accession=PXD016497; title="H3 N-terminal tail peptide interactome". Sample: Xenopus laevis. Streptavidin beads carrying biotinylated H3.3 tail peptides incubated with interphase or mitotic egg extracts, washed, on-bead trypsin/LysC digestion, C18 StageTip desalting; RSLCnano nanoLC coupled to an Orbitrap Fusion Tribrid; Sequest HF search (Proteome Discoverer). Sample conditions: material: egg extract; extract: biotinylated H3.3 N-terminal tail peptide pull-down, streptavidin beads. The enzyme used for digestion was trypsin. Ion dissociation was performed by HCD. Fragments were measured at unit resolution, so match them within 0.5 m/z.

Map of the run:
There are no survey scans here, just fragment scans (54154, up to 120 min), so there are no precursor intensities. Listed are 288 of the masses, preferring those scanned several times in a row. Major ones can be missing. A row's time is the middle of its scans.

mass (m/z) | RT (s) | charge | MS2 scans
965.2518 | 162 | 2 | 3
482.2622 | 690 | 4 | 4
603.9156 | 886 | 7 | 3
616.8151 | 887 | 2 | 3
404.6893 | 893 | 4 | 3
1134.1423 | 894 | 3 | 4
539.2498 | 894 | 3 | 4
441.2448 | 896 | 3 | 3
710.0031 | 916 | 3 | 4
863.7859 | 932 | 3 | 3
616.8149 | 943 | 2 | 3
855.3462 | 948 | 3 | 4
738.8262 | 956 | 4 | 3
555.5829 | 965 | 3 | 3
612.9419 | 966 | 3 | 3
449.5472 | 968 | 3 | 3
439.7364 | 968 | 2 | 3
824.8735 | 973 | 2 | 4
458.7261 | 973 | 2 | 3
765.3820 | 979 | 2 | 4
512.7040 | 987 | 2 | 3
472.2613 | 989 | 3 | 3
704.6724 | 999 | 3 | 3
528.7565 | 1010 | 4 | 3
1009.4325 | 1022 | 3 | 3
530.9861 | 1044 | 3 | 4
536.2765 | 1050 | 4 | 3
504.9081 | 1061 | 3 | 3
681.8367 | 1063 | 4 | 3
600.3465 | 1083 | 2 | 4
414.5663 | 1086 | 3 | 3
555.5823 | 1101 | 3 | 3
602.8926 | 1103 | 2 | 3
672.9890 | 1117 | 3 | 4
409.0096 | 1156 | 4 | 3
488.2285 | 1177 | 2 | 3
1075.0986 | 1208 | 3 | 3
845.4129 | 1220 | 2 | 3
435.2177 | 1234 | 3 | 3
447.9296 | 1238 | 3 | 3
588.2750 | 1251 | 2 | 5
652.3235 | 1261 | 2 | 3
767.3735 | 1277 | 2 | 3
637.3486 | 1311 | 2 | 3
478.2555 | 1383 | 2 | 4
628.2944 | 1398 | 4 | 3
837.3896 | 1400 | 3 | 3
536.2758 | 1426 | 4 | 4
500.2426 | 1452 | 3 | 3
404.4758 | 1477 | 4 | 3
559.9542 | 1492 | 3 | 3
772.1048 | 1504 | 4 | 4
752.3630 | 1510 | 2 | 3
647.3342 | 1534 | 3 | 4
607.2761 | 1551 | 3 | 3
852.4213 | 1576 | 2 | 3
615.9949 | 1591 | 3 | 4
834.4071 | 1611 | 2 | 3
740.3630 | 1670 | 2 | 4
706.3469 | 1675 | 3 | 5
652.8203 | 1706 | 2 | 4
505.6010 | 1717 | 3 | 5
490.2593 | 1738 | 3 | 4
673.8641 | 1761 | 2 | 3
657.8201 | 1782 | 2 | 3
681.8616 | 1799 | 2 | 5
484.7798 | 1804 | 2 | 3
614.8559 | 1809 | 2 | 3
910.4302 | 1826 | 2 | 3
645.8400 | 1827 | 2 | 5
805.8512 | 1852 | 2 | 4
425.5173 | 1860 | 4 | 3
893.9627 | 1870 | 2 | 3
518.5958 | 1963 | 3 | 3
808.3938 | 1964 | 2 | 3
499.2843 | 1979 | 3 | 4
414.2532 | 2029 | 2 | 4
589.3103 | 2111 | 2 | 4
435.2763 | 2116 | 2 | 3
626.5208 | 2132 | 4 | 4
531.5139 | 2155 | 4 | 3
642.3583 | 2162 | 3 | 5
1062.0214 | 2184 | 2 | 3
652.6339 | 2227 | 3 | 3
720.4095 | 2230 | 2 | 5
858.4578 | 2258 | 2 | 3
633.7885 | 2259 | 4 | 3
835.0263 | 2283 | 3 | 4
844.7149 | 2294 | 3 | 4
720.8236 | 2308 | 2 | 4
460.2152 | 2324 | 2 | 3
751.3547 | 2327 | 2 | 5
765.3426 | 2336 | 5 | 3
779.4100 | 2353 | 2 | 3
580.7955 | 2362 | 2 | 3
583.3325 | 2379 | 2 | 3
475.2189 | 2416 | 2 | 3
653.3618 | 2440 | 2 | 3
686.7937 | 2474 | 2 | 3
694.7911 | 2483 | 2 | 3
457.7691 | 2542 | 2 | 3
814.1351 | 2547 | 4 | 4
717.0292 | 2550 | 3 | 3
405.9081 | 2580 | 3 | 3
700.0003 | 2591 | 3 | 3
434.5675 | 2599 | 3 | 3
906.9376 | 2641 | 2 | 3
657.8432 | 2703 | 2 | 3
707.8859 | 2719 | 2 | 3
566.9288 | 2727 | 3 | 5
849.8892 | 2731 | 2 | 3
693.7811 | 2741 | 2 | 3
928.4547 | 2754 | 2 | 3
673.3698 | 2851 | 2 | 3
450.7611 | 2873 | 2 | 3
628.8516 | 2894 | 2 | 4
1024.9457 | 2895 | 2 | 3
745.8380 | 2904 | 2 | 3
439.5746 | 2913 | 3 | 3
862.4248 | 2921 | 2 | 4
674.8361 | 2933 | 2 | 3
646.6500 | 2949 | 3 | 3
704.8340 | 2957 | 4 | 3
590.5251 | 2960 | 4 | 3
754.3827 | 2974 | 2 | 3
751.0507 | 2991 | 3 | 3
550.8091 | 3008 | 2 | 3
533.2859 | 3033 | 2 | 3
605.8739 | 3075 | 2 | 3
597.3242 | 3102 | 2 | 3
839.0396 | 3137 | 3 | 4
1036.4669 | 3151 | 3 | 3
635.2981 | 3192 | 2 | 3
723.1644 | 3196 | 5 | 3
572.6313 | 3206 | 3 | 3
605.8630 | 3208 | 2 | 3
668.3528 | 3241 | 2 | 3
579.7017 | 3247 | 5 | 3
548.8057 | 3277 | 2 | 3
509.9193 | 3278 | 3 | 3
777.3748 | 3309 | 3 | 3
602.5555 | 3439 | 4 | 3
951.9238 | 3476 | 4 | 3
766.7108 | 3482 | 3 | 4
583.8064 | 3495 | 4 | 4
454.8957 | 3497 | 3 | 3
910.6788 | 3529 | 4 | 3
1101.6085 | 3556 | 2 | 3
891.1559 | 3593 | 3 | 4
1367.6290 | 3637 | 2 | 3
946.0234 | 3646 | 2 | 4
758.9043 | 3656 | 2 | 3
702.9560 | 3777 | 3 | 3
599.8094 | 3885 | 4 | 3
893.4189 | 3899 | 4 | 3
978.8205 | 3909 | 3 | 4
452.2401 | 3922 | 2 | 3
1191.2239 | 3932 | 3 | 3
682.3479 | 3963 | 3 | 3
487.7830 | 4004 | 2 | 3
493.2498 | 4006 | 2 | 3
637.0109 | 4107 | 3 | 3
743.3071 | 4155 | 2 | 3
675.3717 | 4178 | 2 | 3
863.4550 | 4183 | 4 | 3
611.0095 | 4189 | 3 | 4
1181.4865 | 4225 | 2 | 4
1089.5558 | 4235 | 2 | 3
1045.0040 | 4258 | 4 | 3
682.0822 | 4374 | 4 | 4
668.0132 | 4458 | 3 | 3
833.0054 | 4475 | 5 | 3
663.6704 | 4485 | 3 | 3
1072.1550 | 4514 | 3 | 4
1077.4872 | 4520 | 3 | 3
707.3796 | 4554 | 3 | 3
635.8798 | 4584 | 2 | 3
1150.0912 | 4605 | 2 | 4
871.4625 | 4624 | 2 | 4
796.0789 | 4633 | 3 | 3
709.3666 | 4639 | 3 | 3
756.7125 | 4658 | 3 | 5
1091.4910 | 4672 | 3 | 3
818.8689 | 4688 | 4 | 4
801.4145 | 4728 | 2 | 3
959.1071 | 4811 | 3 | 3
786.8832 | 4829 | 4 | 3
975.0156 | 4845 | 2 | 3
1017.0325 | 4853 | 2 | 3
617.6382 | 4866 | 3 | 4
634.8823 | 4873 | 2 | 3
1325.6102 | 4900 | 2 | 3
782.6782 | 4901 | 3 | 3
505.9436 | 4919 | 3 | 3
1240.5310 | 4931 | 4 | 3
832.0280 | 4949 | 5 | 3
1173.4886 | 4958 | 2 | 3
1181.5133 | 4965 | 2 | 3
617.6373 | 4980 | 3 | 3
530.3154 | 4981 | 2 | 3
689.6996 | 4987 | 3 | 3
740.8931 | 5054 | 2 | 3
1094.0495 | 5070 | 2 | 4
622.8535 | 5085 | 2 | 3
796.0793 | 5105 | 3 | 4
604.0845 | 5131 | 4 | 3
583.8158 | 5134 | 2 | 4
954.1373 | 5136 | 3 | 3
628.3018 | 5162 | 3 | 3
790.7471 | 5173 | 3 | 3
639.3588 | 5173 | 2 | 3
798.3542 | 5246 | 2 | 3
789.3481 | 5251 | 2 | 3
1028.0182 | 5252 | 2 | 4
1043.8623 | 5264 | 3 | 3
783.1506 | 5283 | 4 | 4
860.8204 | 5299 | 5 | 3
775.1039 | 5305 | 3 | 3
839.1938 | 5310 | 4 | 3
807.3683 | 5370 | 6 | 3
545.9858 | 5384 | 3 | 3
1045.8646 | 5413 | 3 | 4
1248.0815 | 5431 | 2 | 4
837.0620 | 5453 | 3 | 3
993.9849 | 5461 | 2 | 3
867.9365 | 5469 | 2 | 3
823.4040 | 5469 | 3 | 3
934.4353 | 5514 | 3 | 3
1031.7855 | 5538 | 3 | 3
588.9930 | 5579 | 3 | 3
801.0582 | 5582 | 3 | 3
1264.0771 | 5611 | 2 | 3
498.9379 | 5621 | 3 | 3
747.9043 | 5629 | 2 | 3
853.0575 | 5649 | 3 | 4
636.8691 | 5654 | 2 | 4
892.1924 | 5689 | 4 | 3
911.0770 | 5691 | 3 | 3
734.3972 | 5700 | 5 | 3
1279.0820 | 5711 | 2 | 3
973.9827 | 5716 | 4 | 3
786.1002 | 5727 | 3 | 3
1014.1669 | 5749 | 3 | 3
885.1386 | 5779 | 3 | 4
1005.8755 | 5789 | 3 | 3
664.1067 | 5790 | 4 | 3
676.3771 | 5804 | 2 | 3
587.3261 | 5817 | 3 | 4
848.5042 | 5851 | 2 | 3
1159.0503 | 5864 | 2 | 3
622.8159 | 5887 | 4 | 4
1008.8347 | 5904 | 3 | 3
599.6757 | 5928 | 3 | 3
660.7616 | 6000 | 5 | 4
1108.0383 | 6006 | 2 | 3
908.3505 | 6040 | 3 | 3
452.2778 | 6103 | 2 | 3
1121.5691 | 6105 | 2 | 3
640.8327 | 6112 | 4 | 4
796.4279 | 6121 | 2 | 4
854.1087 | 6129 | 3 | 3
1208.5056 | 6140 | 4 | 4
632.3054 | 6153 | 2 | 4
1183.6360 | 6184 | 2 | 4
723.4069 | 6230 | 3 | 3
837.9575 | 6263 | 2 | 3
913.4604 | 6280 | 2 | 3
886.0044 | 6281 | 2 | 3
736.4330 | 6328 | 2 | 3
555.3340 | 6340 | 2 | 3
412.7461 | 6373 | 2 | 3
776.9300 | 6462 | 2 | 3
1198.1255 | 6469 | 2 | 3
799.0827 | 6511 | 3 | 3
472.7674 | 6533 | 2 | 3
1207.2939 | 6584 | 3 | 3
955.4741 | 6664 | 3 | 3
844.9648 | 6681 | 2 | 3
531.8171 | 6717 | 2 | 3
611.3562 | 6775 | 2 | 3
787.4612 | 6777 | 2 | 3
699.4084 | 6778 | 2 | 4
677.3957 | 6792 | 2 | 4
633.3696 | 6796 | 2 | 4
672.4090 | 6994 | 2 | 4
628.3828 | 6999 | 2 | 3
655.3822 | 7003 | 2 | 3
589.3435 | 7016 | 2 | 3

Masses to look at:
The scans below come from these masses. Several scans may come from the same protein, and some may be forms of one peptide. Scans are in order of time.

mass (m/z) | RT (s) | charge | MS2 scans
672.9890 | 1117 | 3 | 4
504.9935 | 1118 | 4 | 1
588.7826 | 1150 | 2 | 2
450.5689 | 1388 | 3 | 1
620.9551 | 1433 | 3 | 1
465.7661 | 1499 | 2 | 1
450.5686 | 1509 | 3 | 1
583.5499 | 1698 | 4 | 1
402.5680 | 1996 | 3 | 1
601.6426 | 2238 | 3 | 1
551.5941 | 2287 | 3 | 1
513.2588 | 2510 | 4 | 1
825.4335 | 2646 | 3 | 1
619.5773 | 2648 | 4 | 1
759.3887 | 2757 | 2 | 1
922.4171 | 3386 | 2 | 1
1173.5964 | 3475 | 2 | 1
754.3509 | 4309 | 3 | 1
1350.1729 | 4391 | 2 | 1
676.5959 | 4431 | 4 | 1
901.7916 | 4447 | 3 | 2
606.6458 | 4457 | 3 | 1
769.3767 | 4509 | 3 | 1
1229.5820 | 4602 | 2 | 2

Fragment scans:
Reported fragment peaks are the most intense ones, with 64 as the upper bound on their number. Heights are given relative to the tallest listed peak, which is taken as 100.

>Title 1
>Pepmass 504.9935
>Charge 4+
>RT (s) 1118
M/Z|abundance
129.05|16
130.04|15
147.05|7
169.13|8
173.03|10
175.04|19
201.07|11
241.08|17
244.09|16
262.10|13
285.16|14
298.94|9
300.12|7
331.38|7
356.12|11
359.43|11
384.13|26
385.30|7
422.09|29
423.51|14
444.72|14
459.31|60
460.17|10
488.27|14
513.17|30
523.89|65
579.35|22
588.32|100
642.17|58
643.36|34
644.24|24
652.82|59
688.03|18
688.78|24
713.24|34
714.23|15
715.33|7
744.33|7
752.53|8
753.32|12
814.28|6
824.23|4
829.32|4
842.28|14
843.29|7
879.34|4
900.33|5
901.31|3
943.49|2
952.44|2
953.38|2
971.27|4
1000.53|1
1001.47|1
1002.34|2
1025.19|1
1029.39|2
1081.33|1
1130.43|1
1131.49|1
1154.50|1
Assignment: RQVEEAEEEAQRANAMR, 0.99
From: Myosin-9 (myh9.L, O93522)
Peak annotations:
a1 129.05
y1 175.04
b2 285.16
a3 356.12
b3 384.13
b3 isotope 385.30
b7(2+) 422.09
y8(2+) 459.31
b4 513.17
y9(2+) 523.89
y10-H2O(2+) 579.35
y10(2+) 588.32
b5 642.17
y11(2+) 652.82
y12(2+) 688.78
b6 713.24
b6 isotope 714.23
y13(2+) 753.32
a7 814.28
b7-H2O 824.23
y7-NH3 829.32
b7 842.28
b7 isotope 843.29
y8-NH3 900.33
y8-NH3 isotope 901.31
b8 971.27

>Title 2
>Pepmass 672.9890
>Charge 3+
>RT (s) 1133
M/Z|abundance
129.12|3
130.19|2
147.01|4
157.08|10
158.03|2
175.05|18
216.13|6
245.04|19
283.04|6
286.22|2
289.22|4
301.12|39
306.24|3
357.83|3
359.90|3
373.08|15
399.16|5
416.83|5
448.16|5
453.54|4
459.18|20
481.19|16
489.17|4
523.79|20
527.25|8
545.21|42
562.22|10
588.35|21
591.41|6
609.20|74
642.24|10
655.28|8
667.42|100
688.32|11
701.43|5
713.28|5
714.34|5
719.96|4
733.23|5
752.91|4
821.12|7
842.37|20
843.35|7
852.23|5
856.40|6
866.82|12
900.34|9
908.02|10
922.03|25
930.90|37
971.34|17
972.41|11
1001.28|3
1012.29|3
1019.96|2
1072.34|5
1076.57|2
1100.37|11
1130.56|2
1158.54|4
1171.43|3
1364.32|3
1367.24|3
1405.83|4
Same neutral mass as scan 1, at another charge and at about the same time. The peaks in common include that scan's b7, b8, y1, y8(2+), y9(2+), y10(2+), y12(2+) and y13(2+).
Assignment: RQVEEAEEEAQRANAMR, 0.99
From: Myosin-9 (myh9.L, O93522)
Peak annotations:
a1 129.12
y1-H2O 157.08
y1 175.05
y2 306.24
y8(2+) 459.18
y9(2+) 523.79
y14(3+) or y5-NH3 545.21
y5 562.22
y10(2+) 588.35
b5 642.24
y12(2+) 688.32
b6 713.28
y13(2+) 752.91
b7 842.37
b7 isotope 843.35
b15(2+) 856.40
y15(2+) 866.82
y8-NH3 900.34
b16(2+) or y16-H2O(2+) 922.03
y16(2+) 930.90
b8 971.34
b8 isotope 972.41
b9 1100.37
b10 1171.43

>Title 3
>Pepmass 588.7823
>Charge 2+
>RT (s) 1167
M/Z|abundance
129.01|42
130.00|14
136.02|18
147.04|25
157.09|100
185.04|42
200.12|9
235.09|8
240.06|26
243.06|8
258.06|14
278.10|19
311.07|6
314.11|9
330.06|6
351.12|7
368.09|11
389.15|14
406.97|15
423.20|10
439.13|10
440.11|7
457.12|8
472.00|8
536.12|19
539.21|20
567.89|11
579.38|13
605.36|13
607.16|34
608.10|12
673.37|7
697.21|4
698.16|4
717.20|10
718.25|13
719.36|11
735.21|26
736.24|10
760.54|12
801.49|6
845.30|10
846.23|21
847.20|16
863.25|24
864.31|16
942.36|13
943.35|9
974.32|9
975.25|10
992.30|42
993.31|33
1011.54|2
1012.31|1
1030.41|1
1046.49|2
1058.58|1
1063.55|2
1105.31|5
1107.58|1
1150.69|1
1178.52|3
Assignment: ALEQQAEEMK, 0.99
From: Myosin-9 (myh9.L, O93522)
Peak annotations:
y1-H2O 129.01
y1 147.04
a2 157.09
b2 185.04
y2 278.10
b3 314.11
y6(2+) 368.09
y3-H2O 389.15
y3 406.97
y7-H2O(2+) 423.20
y4 536.12
y5 607.16
y5 isotope 608.10
y6-H2O 717.20
y6-NH3 718.25
y6 735.21
y6 isotope 736.24
y7-H2O 845.30
y7-NH3 846.23
y7 863.25
y7 isotope 864.31
y8-H2O 974.32
y8 992.30
y8 isotope 993.31
b9 1030.41
y9 1105.31

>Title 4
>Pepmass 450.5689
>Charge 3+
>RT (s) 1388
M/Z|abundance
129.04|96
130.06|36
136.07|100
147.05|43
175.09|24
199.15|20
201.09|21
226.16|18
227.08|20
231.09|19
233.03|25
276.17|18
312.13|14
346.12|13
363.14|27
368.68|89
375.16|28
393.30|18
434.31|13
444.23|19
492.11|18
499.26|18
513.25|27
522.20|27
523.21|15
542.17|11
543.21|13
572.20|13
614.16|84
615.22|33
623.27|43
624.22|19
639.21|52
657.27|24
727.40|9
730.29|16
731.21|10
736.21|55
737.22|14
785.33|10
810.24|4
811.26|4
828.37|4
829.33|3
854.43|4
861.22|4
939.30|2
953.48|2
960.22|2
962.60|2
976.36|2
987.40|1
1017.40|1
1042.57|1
Assignment: RGGGGGGDITFVTR, 0.99
From: Myosin-9 (myh9.L, O93522)
Peak annotations:
a1 129.04
b3(2+) 136.07
y1 175.09
y2 276.17
y5(2+) 312.13
y6(2+) 368.68
y3 375.16
b7 499.26
y4 522.20
b8 614.16
b8 isotope 615.22
y5 623.27
y5 isotope 624.22
b9 727.40
y6 736.21
y6 isotope 737.22
b10-H2O 810.24
b10-NH3 811.26
b10 828.37

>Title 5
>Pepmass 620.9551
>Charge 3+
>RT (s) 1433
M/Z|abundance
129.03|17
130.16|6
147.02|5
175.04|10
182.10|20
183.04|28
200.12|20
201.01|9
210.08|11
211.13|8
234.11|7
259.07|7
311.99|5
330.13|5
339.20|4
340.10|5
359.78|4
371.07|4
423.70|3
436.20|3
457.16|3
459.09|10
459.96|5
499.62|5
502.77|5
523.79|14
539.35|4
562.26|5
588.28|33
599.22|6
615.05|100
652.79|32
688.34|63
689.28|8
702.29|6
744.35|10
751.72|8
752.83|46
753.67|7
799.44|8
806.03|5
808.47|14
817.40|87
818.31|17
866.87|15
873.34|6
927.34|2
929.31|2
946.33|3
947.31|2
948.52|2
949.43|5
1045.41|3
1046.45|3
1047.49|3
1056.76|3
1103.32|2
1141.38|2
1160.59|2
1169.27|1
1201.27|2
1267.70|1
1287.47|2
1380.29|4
Compared with scan 1, the neutral mass is about 156.10 Da lighter. The peaks in common include scan 1's y1, y8(2+), y9(2+), y10(2+), y11(2+), y12(2+) and y13(2+).
Assignment: QVEEAEEEAQRANAMR, 0.99
From: Myosin-9 (myh9.L, O93522)
Peak annotations:
y1 175.04
a2 200.12
b2-H2O 210.08
b3-H2O 339.20
b3-NH3 340.10
y6(2+) 359.78
y7(2+) 423.70
y8(2+) 459.09
y9(2+) 523.79
y5 562.26
y10(2+) 588.28
prec-H2O(3+) 615.05
y11(2+) 652.79
y12(2+) 688.34
y13(2+) 752.83
y14-H2O(2+) 808.47
y14(2+) 817.40
y15(2+) 866.87

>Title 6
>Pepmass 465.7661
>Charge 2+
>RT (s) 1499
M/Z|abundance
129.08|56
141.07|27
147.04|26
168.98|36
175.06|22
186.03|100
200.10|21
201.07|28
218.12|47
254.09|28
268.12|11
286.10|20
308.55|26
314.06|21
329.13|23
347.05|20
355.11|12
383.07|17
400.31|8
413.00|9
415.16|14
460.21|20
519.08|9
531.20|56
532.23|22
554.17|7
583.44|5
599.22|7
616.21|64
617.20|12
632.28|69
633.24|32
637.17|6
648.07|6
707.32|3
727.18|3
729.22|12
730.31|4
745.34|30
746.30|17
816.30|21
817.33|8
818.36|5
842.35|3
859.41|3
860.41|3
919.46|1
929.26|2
Assignment: ANITALEAK, 0.99
From: Myosin-9 (myh9.L, O93522)
Peak annotations:
y1-H2O 129.08
y1 147.04
b2-NH3 168.98
b2 186.03
y2-H2O 200.10
y2-NH3 201.07
y2 218.12
y3-H2O 329.13
y3 347.05
b4-NH3 383.07
b4 400.31
y4 460.21
y5 531.20
y5 isotope 532.23
y6 632.28
y6 isotope 633.24
y7 745.34
y7 isotope 746.30
y8-NH3 842.35
y8 859.41

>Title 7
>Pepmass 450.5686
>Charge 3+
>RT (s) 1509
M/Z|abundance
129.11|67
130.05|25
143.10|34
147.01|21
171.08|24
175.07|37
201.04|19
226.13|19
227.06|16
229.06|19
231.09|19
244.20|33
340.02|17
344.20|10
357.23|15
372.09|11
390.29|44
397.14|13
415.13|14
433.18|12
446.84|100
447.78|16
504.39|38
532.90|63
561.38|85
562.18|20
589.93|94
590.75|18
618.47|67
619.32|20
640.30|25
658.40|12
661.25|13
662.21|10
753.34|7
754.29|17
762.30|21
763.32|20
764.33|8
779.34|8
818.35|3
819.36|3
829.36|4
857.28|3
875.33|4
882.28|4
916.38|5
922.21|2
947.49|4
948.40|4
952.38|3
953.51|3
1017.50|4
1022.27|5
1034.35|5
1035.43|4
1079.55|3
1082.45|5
Assignment: GGGGGGDITFVTRR, 0.99
From: Myosin-9 (myh9.L, O93522)
Peak annotations:
y1 175.07
a4 201.04
b4 229.06
y5(2+) 340.02
y6(2+) 390.29
y7(2+) 446.84
y8(2+) 504.39
y9(2+) 532.90
y10(2+) 561.38
y11(2+) 589.93
y12(2+) 618.47
y6 779.34

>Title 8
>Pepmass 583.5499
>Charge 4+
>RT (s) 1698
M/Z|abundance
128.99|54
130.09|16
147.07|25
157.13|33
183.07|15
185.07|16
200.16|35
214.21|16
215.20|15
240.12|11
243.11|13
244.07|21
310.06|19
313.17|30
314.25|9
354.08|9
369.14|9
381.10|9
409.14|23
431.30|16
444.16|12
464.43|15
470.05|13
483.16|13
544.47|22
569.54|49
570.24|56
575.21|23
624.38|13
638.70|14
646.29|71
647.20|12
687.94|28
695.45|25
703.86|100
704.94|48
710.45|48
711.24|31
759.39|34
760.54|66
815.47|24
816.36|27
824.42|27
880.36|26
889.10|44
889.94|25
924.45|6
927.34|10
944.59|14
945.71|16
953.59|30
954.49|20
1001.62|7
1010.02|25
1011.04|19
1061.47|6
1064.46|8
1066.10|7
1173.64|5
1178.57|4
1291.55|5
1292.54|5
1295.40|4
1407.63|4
Assignment: IAQLEEQLDTETKERQNASK, 0.99
From: Myosin-9 (myh9.L, O93522)
Peak annotations:
y1-H2O 128.99
y1 147.07
a2 157.13
b2 185.07
b3 313.17
b4-NH3 409.14
y11(3+) 431.30
b16(3+) 638.70
y11(2+) 646.29
y12(2+) 703.86
y13(2+) 760.54
y14(2+) 824.42
y15(2+) 889.10
y16-H2O(2+) 944.59
y16(2+) 953.59
y17(2+) 1010.02
y9 1061.47
y10-NH3 1173.64
y11 1291.55
y11 isotope 1292.54

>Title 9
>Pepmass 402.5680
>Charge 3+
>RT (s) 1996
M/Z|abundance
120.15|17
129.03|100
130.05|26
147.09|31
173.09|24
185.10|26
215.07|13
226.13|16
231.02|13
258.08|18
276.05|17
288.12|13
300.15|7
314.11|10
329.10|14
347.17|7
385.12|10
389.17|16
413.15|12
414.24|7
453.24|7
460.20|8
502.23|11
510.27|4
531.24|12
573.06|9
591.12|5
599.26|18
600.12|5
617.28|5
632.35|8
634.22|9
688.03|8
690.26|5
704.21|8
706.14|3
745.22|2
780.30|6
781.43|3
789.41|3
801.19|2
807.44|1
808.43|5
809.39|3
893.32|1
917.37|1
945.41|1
Compared with scan 6, the neutral mass is about 275.16 Da heavier. The peaks in common include scan 6's y1, y4, y5 and y6.
Assignment: FKANITALEAK, 0.99
From: Myosin-9 (myh9.L, O93522)
Peak annotations:
y1-H2O 129.03
y1 147.09
b4(2+) or y4(2+) 231.02
b2-H2O 258.08
b2 276.05
b5(2+) 288.12
y4 460.20
y5 531.24
y6 632.35

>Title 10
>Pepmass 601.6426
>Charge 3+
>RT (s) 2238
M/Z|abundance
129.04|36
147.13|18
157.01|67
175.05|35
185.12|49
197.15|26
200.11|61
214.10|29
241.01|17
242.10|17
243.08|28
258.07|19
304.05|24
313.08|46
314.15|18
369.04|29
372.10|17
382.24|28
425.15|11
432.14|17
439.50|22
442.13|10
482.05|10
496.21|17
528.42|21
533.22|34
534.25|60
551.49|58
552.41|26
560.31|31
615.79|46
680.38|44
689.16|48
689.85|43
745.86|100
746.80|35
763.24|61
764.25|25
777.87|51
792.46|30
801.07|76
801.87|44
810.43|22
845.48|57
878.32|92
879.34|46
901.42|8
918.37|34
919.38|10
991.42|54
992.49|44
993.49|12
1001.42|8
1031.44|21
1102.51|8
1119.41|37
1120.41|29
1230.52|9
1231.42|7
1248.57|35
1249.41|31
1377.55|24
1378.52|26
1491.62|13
Against scan 8, the neutral mass is about 528.26 Da lighter. Recurring here: that scan's b2 and b3. Shifted by that mass, divided by the ion's charge: that scan's y9 to 533.22 (y4 here), y11 to 763.24 (y6 here), y11(2+) to 382.24 (y6(2+) here), y12(2+) to 439.50 (y7(2+) here), y13(2+) to 496.21 (y8(2+) here).
Assignment: IAQLEEQLDTETKER, 0.99
From: Myosin-9 (myh9.L, O93522)
Peak annotations:
a2 or y1-H2O 157.01
y1 175.05
b2 185.12
y2 304.05
b3 313.08
y6(2+) 382.24
y3 432.14
y7(2+) 439.50
y8(2+) 496.21
y4 533.22
y9(2+) 560.31
y11(2+) 689.16
y12(2+) 745.86
y6 763.24
y6 isotope 764.25
y14(2+) 845.48
y7 878.32
y7 isotope 879.34
y8 991.42
y9-NH3 1102.51
y9 1119.41
y9 isotope 1120.41
y10-H2O 1230.52
y10-H2O isotope 1231.42
y10 1248.57
y10 isotope 1249.41
y11 1377.55
y11 isotope 1378.52

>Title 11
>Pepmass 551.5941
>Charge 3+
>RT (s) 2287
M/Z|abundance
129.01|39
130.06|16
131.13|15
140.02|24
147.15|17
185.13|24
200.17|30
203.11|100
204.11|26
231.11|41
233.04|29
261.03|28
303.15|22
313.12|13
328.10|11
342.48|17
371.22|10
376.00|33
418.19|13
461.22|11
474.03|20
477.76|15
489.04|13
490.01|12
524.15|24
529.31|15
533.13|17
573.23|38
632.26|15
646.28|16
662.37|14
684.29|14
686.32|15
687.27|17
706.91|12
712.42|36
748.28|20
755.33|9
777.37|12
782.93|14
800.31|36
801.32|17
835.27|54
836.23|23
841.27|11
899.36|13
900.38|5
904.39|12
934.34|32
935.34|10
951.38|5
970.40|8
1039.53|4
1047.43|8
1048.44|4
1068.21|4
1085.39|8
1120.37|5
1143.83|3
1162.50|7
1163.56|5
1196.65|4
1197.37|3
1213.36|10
Assignment: TEMEDLVSSKDDVGK, 0.99
From: Myosin-9 (myh9.L, O93522)
Peak annotations:
y1-H2O 129.01
y1 147.15
a2 203.11
b2 231.11
y3 303.15
y4 or y8(2+) 418.19
y10(2+) 524.15
y5 533.13
y12(2+) 646.28
y7 748.28
b7-H2O 800.31
b7-H2O isotope 801.32
y8 835.27
y8 isotope 836.23
y9 934.34
y9 isotope 935.34
y10 1047.43
y10 isotope 1048.44
b10 1120.37
y11 1162.50
y11 isotope 1163.56

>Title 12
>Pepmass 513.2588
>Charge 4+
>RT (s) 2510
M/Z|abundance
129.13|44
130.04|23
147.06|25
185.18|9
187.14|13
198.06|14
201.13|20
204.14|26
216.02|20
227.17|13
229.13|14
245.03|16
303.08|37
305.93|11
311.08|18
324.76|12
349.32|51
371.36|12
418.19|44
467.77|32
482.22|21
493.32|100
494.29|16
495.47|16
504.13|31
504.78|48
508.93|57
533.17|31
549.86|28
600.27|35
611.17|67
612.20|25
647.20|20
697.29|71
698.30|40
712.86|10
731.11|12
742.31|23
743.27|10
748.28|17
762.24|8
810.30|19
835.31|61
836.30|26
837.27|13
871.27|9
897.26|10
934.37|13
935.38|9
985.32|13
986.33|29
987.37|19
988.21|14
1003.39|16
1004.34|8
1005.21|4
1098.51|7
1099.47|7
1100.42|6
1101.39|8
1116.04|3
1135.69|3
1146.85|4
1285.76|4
Relative to scan 11, the neutral mass is about 397.25 Da heavier. Shared peaks include that scan's y1, y3, y5, y7, y8 and y9.
Assignment: QLRTEMEDLVSSKDDVGK, 0.99
From: Myosin-9 (myh9.L, O93522)
Peak annotations:
y1-H2O 129.13
y1 147.06
y2-NH3 187.14
y2 204.14
y3 303.08
y4 418.19
y9(2+) 467.77
b4-NH3 482.22
prec-H2O(4+) 508.93
y5 533.17
b9-H2O(2+) 549.86
b6-NH3 742.31
b6-NH3 isotope 743.27
y7 748.28
y8 835.31
y8 isotope 836.30
b7-NH3 871.27
y9 934.37
y9 isotope 935.38
b8-H2O 985.32
b8-NH3 986.33
b8-NH3 isotope 987.37
b8 1003.39
b8 isotope 1004.34
b9-H2O 1098.51

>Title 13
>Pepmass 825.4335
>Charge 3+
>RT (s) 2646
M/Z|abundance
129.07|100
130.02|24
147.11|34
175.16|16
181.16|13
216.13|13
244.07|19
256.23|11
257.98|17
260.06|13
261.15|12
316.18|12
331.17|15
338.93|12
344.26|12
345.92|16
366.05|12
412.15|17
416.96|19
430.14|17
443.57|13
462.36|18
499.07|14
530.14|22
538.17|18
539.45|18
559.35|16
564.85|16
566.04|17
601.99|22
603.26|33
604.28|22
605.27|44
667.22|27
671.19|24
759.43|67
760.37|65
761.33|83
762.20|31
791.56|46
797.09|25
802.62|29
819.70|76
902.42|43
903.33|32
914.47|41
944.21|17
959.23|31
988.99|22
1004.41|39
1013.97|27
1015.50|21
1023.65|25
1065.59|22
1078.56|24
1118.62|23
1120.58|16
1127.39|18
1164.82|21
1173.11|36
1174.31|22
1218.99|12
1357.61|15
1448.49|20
Assignment: KSTLQIDQLNTDLTAERSNAQK, 0.99
From: Myosin-9 (myh9.L, O93522)
Peak annotations:
y1-H2O 129.07
y1 147.11
b2 216.13
y2-NH3 257.98
y3 345.92
b4-H2O 412.15
y7(2+) 416.96
b4 430.14
y5-NH3 or a5 530.14
y10(2+) 559.35
y16(3+) 601.99
y12(2+) 667.22
b6 671.19
prec-H2O(3+) 819.70
y16(2+) 902.42
b8 914.47
y17(2+) 959.23
y9 1004.41
y18-H2O(2+) 1013.97
b21(2+) or y21-H2O(2+) 1164.82
b12 1357.61

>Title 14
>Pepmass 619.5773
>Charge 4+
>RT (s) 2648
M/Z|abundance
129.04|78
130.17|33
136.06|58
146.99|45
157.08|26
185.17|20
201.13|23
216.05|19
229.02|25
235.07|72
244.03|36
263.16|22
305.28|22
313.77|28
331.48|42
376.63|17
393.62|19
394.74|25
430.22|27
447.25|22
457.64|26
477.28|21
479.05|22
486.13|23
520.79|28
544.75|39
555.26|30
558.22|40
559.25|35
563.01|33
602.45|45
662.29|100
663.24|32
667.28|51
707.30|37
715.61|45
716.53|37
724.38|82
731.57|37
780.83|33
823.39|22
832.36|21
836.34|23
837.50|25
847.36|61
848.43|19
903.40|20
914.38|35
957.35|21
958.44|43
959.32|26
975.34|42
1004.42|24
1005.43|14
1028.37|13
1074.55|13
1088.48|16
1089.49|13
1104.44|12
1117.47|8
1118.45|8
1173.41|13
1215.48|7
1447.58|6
Assignment: KSTLQIDQLNTDLTAERSNAQK via the M+1 peak, 0.99
From: Myosin-9 (myh9.L, O93522)
Peak annotations:
y1-H2O 129.04
y1 146.99
b2 216.05
b7(2+) 393.62
b4 430.22
b8(2+) 457.64
b5 558.22
y12(2+) 667.28
y13(2+) 724.38
y14(2+) 780.83
y7 832.36
y8 903.40
b8 914.38
y9 1004.42
y9 isotope 1005.43
y10 1117.47
y21(2+) 1173.41
y11-NH3 1215.48
y13 1447.58

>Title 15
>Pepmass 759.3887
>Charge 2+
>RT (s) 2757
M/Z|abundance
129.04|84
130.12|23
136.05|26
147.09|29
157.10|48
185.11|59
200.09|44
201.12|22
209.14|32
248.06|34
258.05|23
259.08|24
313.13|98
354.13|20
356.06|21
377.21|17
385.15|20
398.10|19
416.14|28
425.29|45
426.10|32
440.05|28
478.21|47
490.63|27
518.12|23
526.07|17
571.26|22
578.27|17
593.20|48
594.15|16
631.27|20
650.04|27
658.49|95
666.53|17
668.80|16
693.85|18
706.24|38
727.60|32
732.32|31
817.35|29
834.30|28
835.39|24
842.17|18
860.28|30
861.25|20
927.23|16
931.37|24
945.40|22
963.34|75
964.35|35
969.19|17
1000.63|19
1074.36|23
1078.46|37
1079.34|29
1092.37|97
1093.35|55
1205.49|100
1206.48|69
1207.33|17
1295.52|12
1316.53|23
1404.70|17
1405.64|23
Against scan 10, the neutral mass is about 285.14 Da lighter. Recurring here: scan 10's b2 and b3. Shifted by that mass: that scan's y3 to 147.09 (y1 here), y4 to 248.06 (y2 here), y6 to 478.21 (y4 here), y7 to 593.20 (y5 here), y8 to 706.24 (y6 here).
Assignment: IAQLEEQLDTETK, 0.99
From: Myosin-9 (myh9.L, O93522)
Peak annotations:
y1-H2O 129.04
y1 147.09
a2 157.10
b2 185.11
y2 248.06
b3 313.13
y6(2+) 354.13
y3 377.21
a4 398.10
y4 478.21
y5 593.20
y5 isotope 594.15
y12-H2O(2+) 693.85
y6 706.24
y7-NH3 817.35
y7 834.30
y8-H2O 945.40
y8 963.34
y8 isotope 964.35
y9-H2O 1074.36
y9 1092.37
y9 isotope 1093.35
y10 1205.49
y10 isotope 1206.48
y11-NH3 1316.53
y12 1404.70

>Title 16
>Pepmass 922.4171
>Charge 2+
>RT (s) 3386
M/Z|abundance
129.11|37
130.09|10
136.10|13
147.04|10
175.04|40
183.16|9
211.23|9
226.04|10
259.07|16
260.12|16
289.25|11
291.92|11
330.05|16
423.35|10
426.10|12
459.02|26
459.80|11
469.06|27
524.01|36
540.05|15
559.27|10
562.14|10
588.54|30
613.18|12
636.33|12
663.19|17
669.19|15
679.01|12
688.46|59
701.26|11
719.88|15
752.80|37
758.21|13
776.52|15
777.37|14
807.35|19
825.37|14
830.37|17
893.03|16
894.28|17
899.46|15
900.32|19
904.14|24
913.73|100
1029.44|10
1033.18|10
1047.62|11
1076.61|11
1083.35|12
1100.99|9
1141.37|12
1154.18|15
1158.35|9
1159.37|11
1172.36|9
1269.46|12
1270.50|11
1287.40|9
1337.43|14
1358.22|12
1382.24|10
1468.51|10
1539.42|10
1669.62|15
Against scan 5, the neutral mass is about 17.02 Da lighter. Shared peaks include scan 5's y1, y5, y9(2+), y10(2+), y12(2+) and y13(2+).
Assignment: (-17.03)-QVEEAEEEAQRANAMR, 0.99
From: Myosin-9 (myh9.L, O93522)
Peak annotations:
y1 175.04
a2 183.16
b2 211.23
b4 469.06
y9(2+) 524.01
b5 540.05
y5 562.14
y10(2+) 588.54
b6 669.19
y12(2+) 688.46
y6-NH3 701.26
y13(2+) 752.80
y8-NH3 900.32
prec-H2O(2+) 913.73
y9-NH3 1029.44
y10-NH3 1158.35
y11-NH3 1287.40
b15 1669.62

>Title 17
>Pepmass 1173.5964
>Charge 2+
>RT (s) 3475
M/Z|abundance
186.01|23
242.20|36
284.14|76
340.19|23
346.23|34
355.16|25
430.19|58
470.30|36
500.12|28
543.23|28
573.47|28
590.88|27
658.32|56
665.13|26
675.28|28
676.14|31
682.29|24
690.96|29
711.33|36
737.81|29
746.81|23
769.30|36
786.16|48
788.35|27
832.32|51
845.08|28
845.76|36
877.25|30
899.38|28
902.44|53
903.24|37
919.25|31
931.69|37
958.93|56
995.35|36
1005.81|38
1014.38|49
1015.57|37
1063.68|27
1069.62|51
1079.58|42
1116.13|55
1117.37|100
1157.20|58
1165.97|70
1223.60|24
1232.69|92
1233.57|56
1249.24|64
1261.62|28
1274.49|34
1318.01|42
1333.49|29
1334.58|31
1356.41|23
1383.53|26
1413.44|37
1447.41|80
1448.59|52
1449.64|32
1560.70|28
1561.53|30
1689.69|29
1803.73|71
Relative to scan 13, the neutral mass is about 128.10 Da lighter. Shared peaks include scan 13's y3, y16(2+) and y17(2+). Shifted by that mass: scan 13's b6 to 543.23 (b5 here), b8 to 786.16 (b7 here).
Assignment: STLQIDQLNTDLTAERSNAQK, 0.99
From: Myosin-9 (myh9.L, O93522)
Peak annotations:
b3-H2O 284.14
y3 346.23
b4 430.19
b5 543.23
b6 658.32
b7-NH3 769.30
b7 786.16
y7 832.32
y15(2+) 845.08
b8 899.38
y16(2+) 902.44
y17(2+) 958.93
b9-H2O 995.35
y19(2+) 1079.58
y10 1117.37
y11 1232.69
y11 isotope 1233.57
y12 1333.49
y13 1447.41
y13 isotope 1448.59
y14 1560.70
y14 isotope 1561.53
y16 1803.73

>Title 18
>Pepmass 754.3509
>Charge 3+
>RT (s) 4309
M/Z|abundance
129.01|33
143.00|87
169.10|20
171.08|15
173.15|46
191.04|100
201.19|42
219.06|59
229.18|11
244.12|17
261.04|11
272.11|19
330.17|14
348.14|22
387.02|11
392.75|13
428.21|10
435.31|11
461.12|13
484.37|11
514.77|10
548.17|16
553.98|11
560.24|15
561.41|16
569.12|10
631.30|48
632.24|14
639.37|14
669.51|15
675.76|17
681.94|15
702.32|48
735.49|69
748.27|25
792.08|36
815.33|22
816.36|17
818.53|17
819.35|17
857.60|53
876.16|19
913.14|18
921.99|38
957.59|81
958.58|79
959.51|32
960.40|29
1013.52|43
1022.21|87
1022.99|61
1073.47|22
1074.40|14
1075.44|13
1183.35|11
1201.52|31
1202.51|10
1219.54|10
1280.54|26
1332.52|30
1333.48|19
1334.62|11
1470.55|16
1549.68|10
Assignment: SMEAEMIHMQEELAAAERGK, 0.99
From: Myosin-9 (myh9.L, O93522)
Peak annotations:
y1-H2O 129.01
a2 191.04
b2 219.06
b3-H2O 330.17
b3 348.14
b5 548.17
y5 560.24
y6 631.30
y6 isotope 632.24
y18(3+) 681.94
y7 702.32
y13(2+) 735.49
prec-H2O(3+) 748.27
y14(2+) or b7 792.08
y8 815.33
y15(2+) 857.60
y16(2+) 921.99
y17(2+) 957.59
y18(2+) 1022.21
y10 1073.47
y10 isotope 1074.40
y11 1201.52
y11 isotope 1202.51
y12 1332.52
y12 isotope 1333.48

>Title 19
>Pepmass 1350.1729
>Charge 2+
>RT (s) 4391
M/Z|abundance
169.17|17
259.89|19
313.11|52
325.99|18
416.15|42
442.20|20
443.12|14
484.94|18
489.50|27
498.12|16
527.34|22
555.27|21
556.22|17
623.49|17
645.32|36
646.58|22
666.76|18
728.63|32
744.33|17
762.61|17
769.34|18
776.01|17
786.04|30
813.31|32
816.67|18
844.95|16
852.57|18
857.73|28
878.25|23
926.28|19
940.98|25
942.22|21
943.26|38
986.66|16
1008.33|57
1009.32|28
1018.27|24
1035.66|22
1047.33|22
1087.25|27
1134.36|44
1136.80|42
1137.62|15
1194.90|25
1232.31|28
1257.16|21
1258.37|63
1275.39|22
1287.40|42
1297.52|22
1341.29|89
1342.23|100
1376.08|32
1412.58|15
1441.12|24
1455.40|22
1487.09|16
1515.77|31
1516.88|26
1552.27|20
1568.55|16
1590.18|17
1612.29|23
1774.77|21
Assignment: IAQLEEELEEEQGNTELVNDRLK, 0.99
From: Myosin-9 (myh9.L, O93522)
Peak annotations:
y2 259.89
b3 313.11
y3 416.15
a5 527.34
b5 555.27
y5 645.32
y6 744.33
b7 813.31
b8 926.28
y8 986.66
y17(2+) 1008.33
y11 or y21(2+) 1258.37
prec-H2O(2+) 1341.29
y13 1515.77
y13 isotope 1516.88

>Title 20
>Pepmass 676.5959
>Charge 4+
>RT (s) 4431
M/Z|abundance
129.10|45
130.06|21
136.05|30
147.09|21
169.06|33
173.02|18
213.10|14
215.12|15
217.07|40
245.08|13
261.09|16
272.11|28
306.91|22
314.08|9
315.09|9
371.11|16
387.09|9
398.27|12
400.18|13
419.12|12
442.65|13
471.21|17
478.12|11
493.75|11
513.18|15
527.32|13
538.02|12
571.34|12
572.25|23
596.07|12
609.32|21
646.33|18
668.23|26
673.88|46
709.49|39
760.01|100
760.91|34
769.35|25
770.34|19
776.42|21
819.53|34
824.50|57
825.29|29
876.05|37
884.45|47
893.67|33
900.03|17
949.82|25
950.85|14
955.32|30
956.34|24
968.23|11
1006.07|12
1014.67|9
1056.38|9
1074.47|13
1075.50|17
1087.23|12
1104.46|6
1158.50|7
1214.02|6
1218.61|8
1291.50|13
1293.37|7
Assignment: LQRELEDATETAEIMNREVNTLK, 0.99
From: Myosin-9 (myh9.L, O93522)
Peak annotations:
y1-H2O 129.10
y1 147.09
b3 398.27
b7(2+) 442.65
b8(2+) 478.12
b4 527.32
y10(2+) 609.32
y11(2+) 673.88
y12(2+) 709.49
y13(2+) 760.01
b6 769.35
y14(2+) 824.50
b7 884.45
b8 955.32
b8 isotope 956.34
y17(2+) 968.23
b9 or b18-H2O(2+) 1056.38
y9 1104.46

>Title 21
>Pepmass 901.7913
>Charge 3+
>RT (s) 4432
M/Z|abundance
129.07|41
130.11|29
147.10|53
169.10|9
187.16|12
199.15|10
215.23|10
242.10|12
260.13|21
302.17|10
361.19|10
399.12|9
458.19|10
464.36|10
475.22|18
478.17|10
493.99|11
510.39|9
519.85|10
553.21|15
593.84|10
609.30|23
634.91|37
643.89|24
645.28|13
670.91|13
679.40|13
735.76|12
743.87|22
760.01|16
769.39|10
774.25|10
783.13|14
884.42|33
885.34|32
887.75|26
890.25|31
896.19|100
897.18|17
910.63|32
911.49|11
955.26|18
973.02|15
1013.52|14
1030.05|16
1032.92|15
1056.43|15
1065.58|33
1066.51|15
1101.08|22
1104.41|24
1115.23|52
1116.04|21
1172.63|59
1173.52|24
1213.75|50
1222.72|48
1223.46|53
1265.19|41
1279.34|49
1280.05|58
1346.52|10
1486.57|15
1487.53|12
The same neutral mass as scan 20, in a different charge state and at about the same time. Shared peaks include scan 20's b6, b7, y1, y9, y10(2+) and y13(2+).
Assignment: LQRELEDATETAEIMNREVNTLK, 0.99
From: Myosin-9 (myh9.L, O93522)
Peak annotations:
y1-H2O 129.07
y1 147.10
b2 242.10
y2 260.13
y3 361.19
y4-NH3 458.19
y4 475.22
y10(2+) 609.30
b11-H2O(2+) 634.91
b11(2+) 643.89
b12(2+) 679.40
b13(2+) or b19(3+) 743.87
y13(2+) 760.01
b6 769.39
b7 884.42
prec-H2O(3+) 896.19
y16(2+) 910.63
y18(2+) 1032.92
b9 1056.43
b18(2+) 1065.58
y9 1104.41
b19(2+) 1115.23
b21-H2O(2+) 1213.75
b21(2+) 1222.72
b22(2+) 1279.34
y11 1346.52
b13 1486.57
b13 isotope 1487.53

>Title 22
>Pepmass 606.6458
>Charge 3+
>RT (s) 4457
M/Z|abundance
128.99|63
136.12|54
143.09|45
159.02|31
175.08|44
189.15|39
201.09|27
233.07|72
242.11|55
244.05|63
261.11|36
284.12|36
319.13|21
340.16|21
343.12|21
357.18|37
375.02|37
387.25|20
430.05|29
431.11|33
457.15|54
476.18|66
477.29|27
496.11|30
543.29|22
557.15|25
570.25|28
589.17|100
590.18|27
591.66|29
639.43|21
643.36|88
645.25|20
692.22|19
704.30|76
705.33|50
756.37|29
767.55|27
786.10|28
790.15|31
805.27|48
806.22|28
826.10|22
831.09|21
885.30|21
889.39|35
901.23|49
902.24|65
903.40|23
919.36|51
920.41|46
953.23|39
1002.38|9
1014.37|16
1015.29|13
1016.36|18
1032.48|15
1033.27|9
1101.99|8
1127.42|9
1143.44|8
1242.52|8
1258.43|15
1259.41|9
Against scan 17, the neutral mass is about 528.26 Da lighter. Recurring here: that scan's b4 and b5. Moved by the same mass: that scan's y10 to 589.17 (y5 here), y11 to 704.30 (y6 here), y12 to 805.27 (y7 here), y13 to 919.36 (y8 here), y14 to 1032.48 (y9 here).
Assignment: STLQIDQLNTDLTAER, 0.99
From: Myosin-9 (myh9.L, O93522)
Peak annotations:
y1 175.08
b2 189.15
b3-H2O 284.12
y3 375.02
b4 430.05
y4 476.18
y4 isotope 477.29
b5 543.29
y5 589.17
y5 isotope 590.18
y6 704.30
y7 805.27
y7 isotope 806.22
y8 919.36
y9 1032.48
y10-NH3 1143.44

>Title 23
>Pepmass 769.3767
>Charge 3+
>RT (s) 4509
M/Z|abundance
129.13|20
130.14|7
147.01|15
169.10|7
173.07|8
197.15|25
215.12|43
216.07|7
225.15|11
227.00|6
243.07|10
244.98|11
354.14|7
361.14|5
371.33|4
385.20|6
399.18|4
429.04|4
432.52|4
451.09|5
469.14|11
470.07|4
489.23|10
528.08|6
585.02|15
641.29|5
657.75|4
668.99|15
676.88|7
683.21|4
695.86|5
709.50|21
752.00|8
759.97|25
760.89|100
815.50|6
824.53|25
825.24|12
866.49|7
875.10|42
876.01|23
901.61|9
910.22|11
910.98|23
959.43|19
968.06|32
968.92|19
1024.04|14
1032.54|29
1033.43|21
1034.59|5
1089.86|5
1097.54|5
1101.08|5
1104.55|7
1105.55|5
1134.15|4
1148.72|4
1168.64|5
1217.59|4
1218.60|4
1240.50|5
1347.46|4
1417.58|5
Relative to scan 21, the neutral mass is about 397.24 Da lighter. Recurring here: that scan's y1, y3, y9, y13(2+), y16(2+) and y18(2+).
Assignment: ELEDATETAEIMNREVNTLK, 0.99
From: Myosin-9 (myh9.L, O93522)
Peak annotations:
y1-H2O 129.13
y1 147.01
a2 215.12
b2-H2O 225.15
b2 243.07
b3-H2O 354.14
y3 361.14
b4-H2O 469.14
b4-H2O isotope 470.07
b6-H2O 641.29
y12(2+) 709.50
y13(2+) 759.97
y14-H2O(2+) 815.50
y14(2+) 824.53
y15(2+) 875.10
y16-H2O(2+) 901.61
y16(2+) 910.22
y17-NH3(2+) or y17-H2O(2+) 959.43
y17(2+) 968.06
y18(2+) 1032.54
y9 1104.55
y9 isotope 1105.55
y10 1217.59
y12 1417.58

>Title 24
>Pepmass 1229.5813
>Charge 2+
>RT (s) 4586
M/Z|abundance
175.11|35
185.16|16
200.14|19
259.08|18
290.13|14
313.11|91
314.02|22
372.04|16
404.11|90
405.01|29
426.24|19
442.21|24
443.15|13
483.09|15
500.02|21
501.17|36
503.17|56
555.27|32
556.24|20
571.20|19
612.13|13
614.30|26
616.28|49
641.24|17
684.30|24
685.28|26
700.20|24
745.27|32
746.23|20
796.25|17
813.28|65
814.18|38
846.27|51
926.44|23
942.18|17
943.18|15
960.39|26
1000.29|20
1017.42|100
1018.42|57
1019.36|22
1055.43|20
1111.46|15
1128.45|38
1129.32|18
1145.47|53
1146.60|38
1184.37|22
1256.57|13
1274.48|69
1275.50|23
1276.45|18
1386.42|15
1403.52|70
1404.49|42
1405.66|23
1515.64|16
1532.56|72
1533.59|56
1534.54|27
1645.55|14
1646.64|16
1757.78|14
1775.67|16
Compared with scan 19, this peptide measures about 241.18 Da lighter. The peaks in common include that scan's b3, b5, b7 and b8. Moved by the same mass: scan 19's y3 to 175.11 (y1 here), y5 to 404.11 (y3 here), y6 to 503.17 (y4 here), y8 to 745.27 (y6 here), y13 to 1274.48 (y11 here).
Assignment: IAQLEEELEEEQGNTELVNDR, 0.99
From: Myosin-9 (myh9.L, O93522)
Peak annotations:
y1 175.11
b2 185.16
y2 290.13
b3 313.11
y3 404.11
y3 isotope 405.01
b4 426.24
y4 503.17
b5 555.27
y5 616.28
b6 684.30
y6 745.27
y6 isotope 746.23
b7-NH3 796.25
b7 813.28
b7 isotope 814.18
y7 846.27
b8 926.44
y8 960.39
y9 1017.42
y9 isotope 1018.42
b9 1055.43
y10-NH3 or y19-H2O(2+) 1128.45
y10 1145.47
y10 isotope 1146.60
b10 1184.37
y11-H2O 1256.57
y11 1274.48
y11 isotope 1275.50
y12 1403.52
y12 isotope 1404.49
y13-NH3 1515.64
y13 1532.56
y13 isotope 1533.59
y14 1645.55
y14 isotope 1646.64
y15-NH3 1757.78

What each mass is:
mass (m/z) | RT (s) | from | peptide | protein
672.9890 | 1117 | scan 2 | RQVEEAEEEAQRANAMR | myh9.L
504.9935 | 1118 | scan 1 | RQVEEAEEEAQRANAMR | myh9.L
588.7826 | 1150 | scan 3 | ALEQQAEEMK | myh9.L
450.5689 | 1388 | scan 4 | RGGGGGGDITFVTR | myh9.L
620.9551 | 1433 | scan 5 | QVEEAEEEAQRANAMR | myh9.L
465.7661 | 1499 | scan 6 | ANITALEAK | myh9.L
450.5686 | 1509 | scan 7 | GGGGGGDITFVTRR | myh9.L
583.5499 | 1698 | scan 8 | IAQLEEQLDTETKERQNASK | myh9.L
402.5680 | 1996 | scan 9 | FKANITALEAK | myh9.L
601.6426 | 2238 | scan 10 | IAQLEEQLDTETKER | myh9.L
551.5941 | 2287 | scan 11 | TEMEDLVSSKDDVGK | myh9.L
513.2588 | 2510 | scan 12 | QLRTEMEDLVSSKDDVGK | myh9.L
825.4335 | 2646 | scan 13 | KSTLQIDQLNTDLTAERSNAQK | myh9.L
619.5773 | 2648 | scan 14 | KSTLQIDQLNTDLTAERSNAQK via the M+1 peak | myh9.L
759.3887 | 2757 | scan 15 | IAQLEEQLDTETK | myh9.L
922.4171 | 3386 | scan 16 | (-17.03)-QVEEAEEEAQRANAMR | myh9.L
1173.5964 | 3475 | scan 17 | STLQIDQLNTDLTAERSNAQK | myh9.L
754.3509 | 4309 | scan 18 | SMEAEMIHMQEELAAAERGK | myh9.L
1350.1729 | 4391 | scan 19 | IAQLEEELEEEQGNTELVNDRLK | myh9.L
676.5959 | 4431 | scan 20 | LQRELEDATETAEIMNREVNTLK | myh9.L
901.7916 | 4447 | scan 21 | LQRELEDATETAEIMNREVNTLK | myh9.L
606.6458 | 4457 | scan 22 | STLQIDQLNTDLTAER | myh9.L
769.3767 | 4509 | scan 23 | ELEDATETAEIMNREVNTLK | myh9.L
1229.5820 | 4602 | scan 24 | IAQLEEELEEEQGNTELVNDR | myh9.L

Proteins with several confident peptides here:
- Scans 1, 2, 3, 4, 5, 6, 7, 8, 9, 10, 11, 12, 13, 14, 15, 16, 17, 18, 19, 20, 21, 22, 23 and 24: 20 peptides of Myosin-9 (myh9.L, O93522). These scans cover residues 1501-1518, 1529-1538, 1677-1696, 1731-1775, 1805-1835, 1877-1893, 1896-1918 and 1923-1937 of its 1964 residues.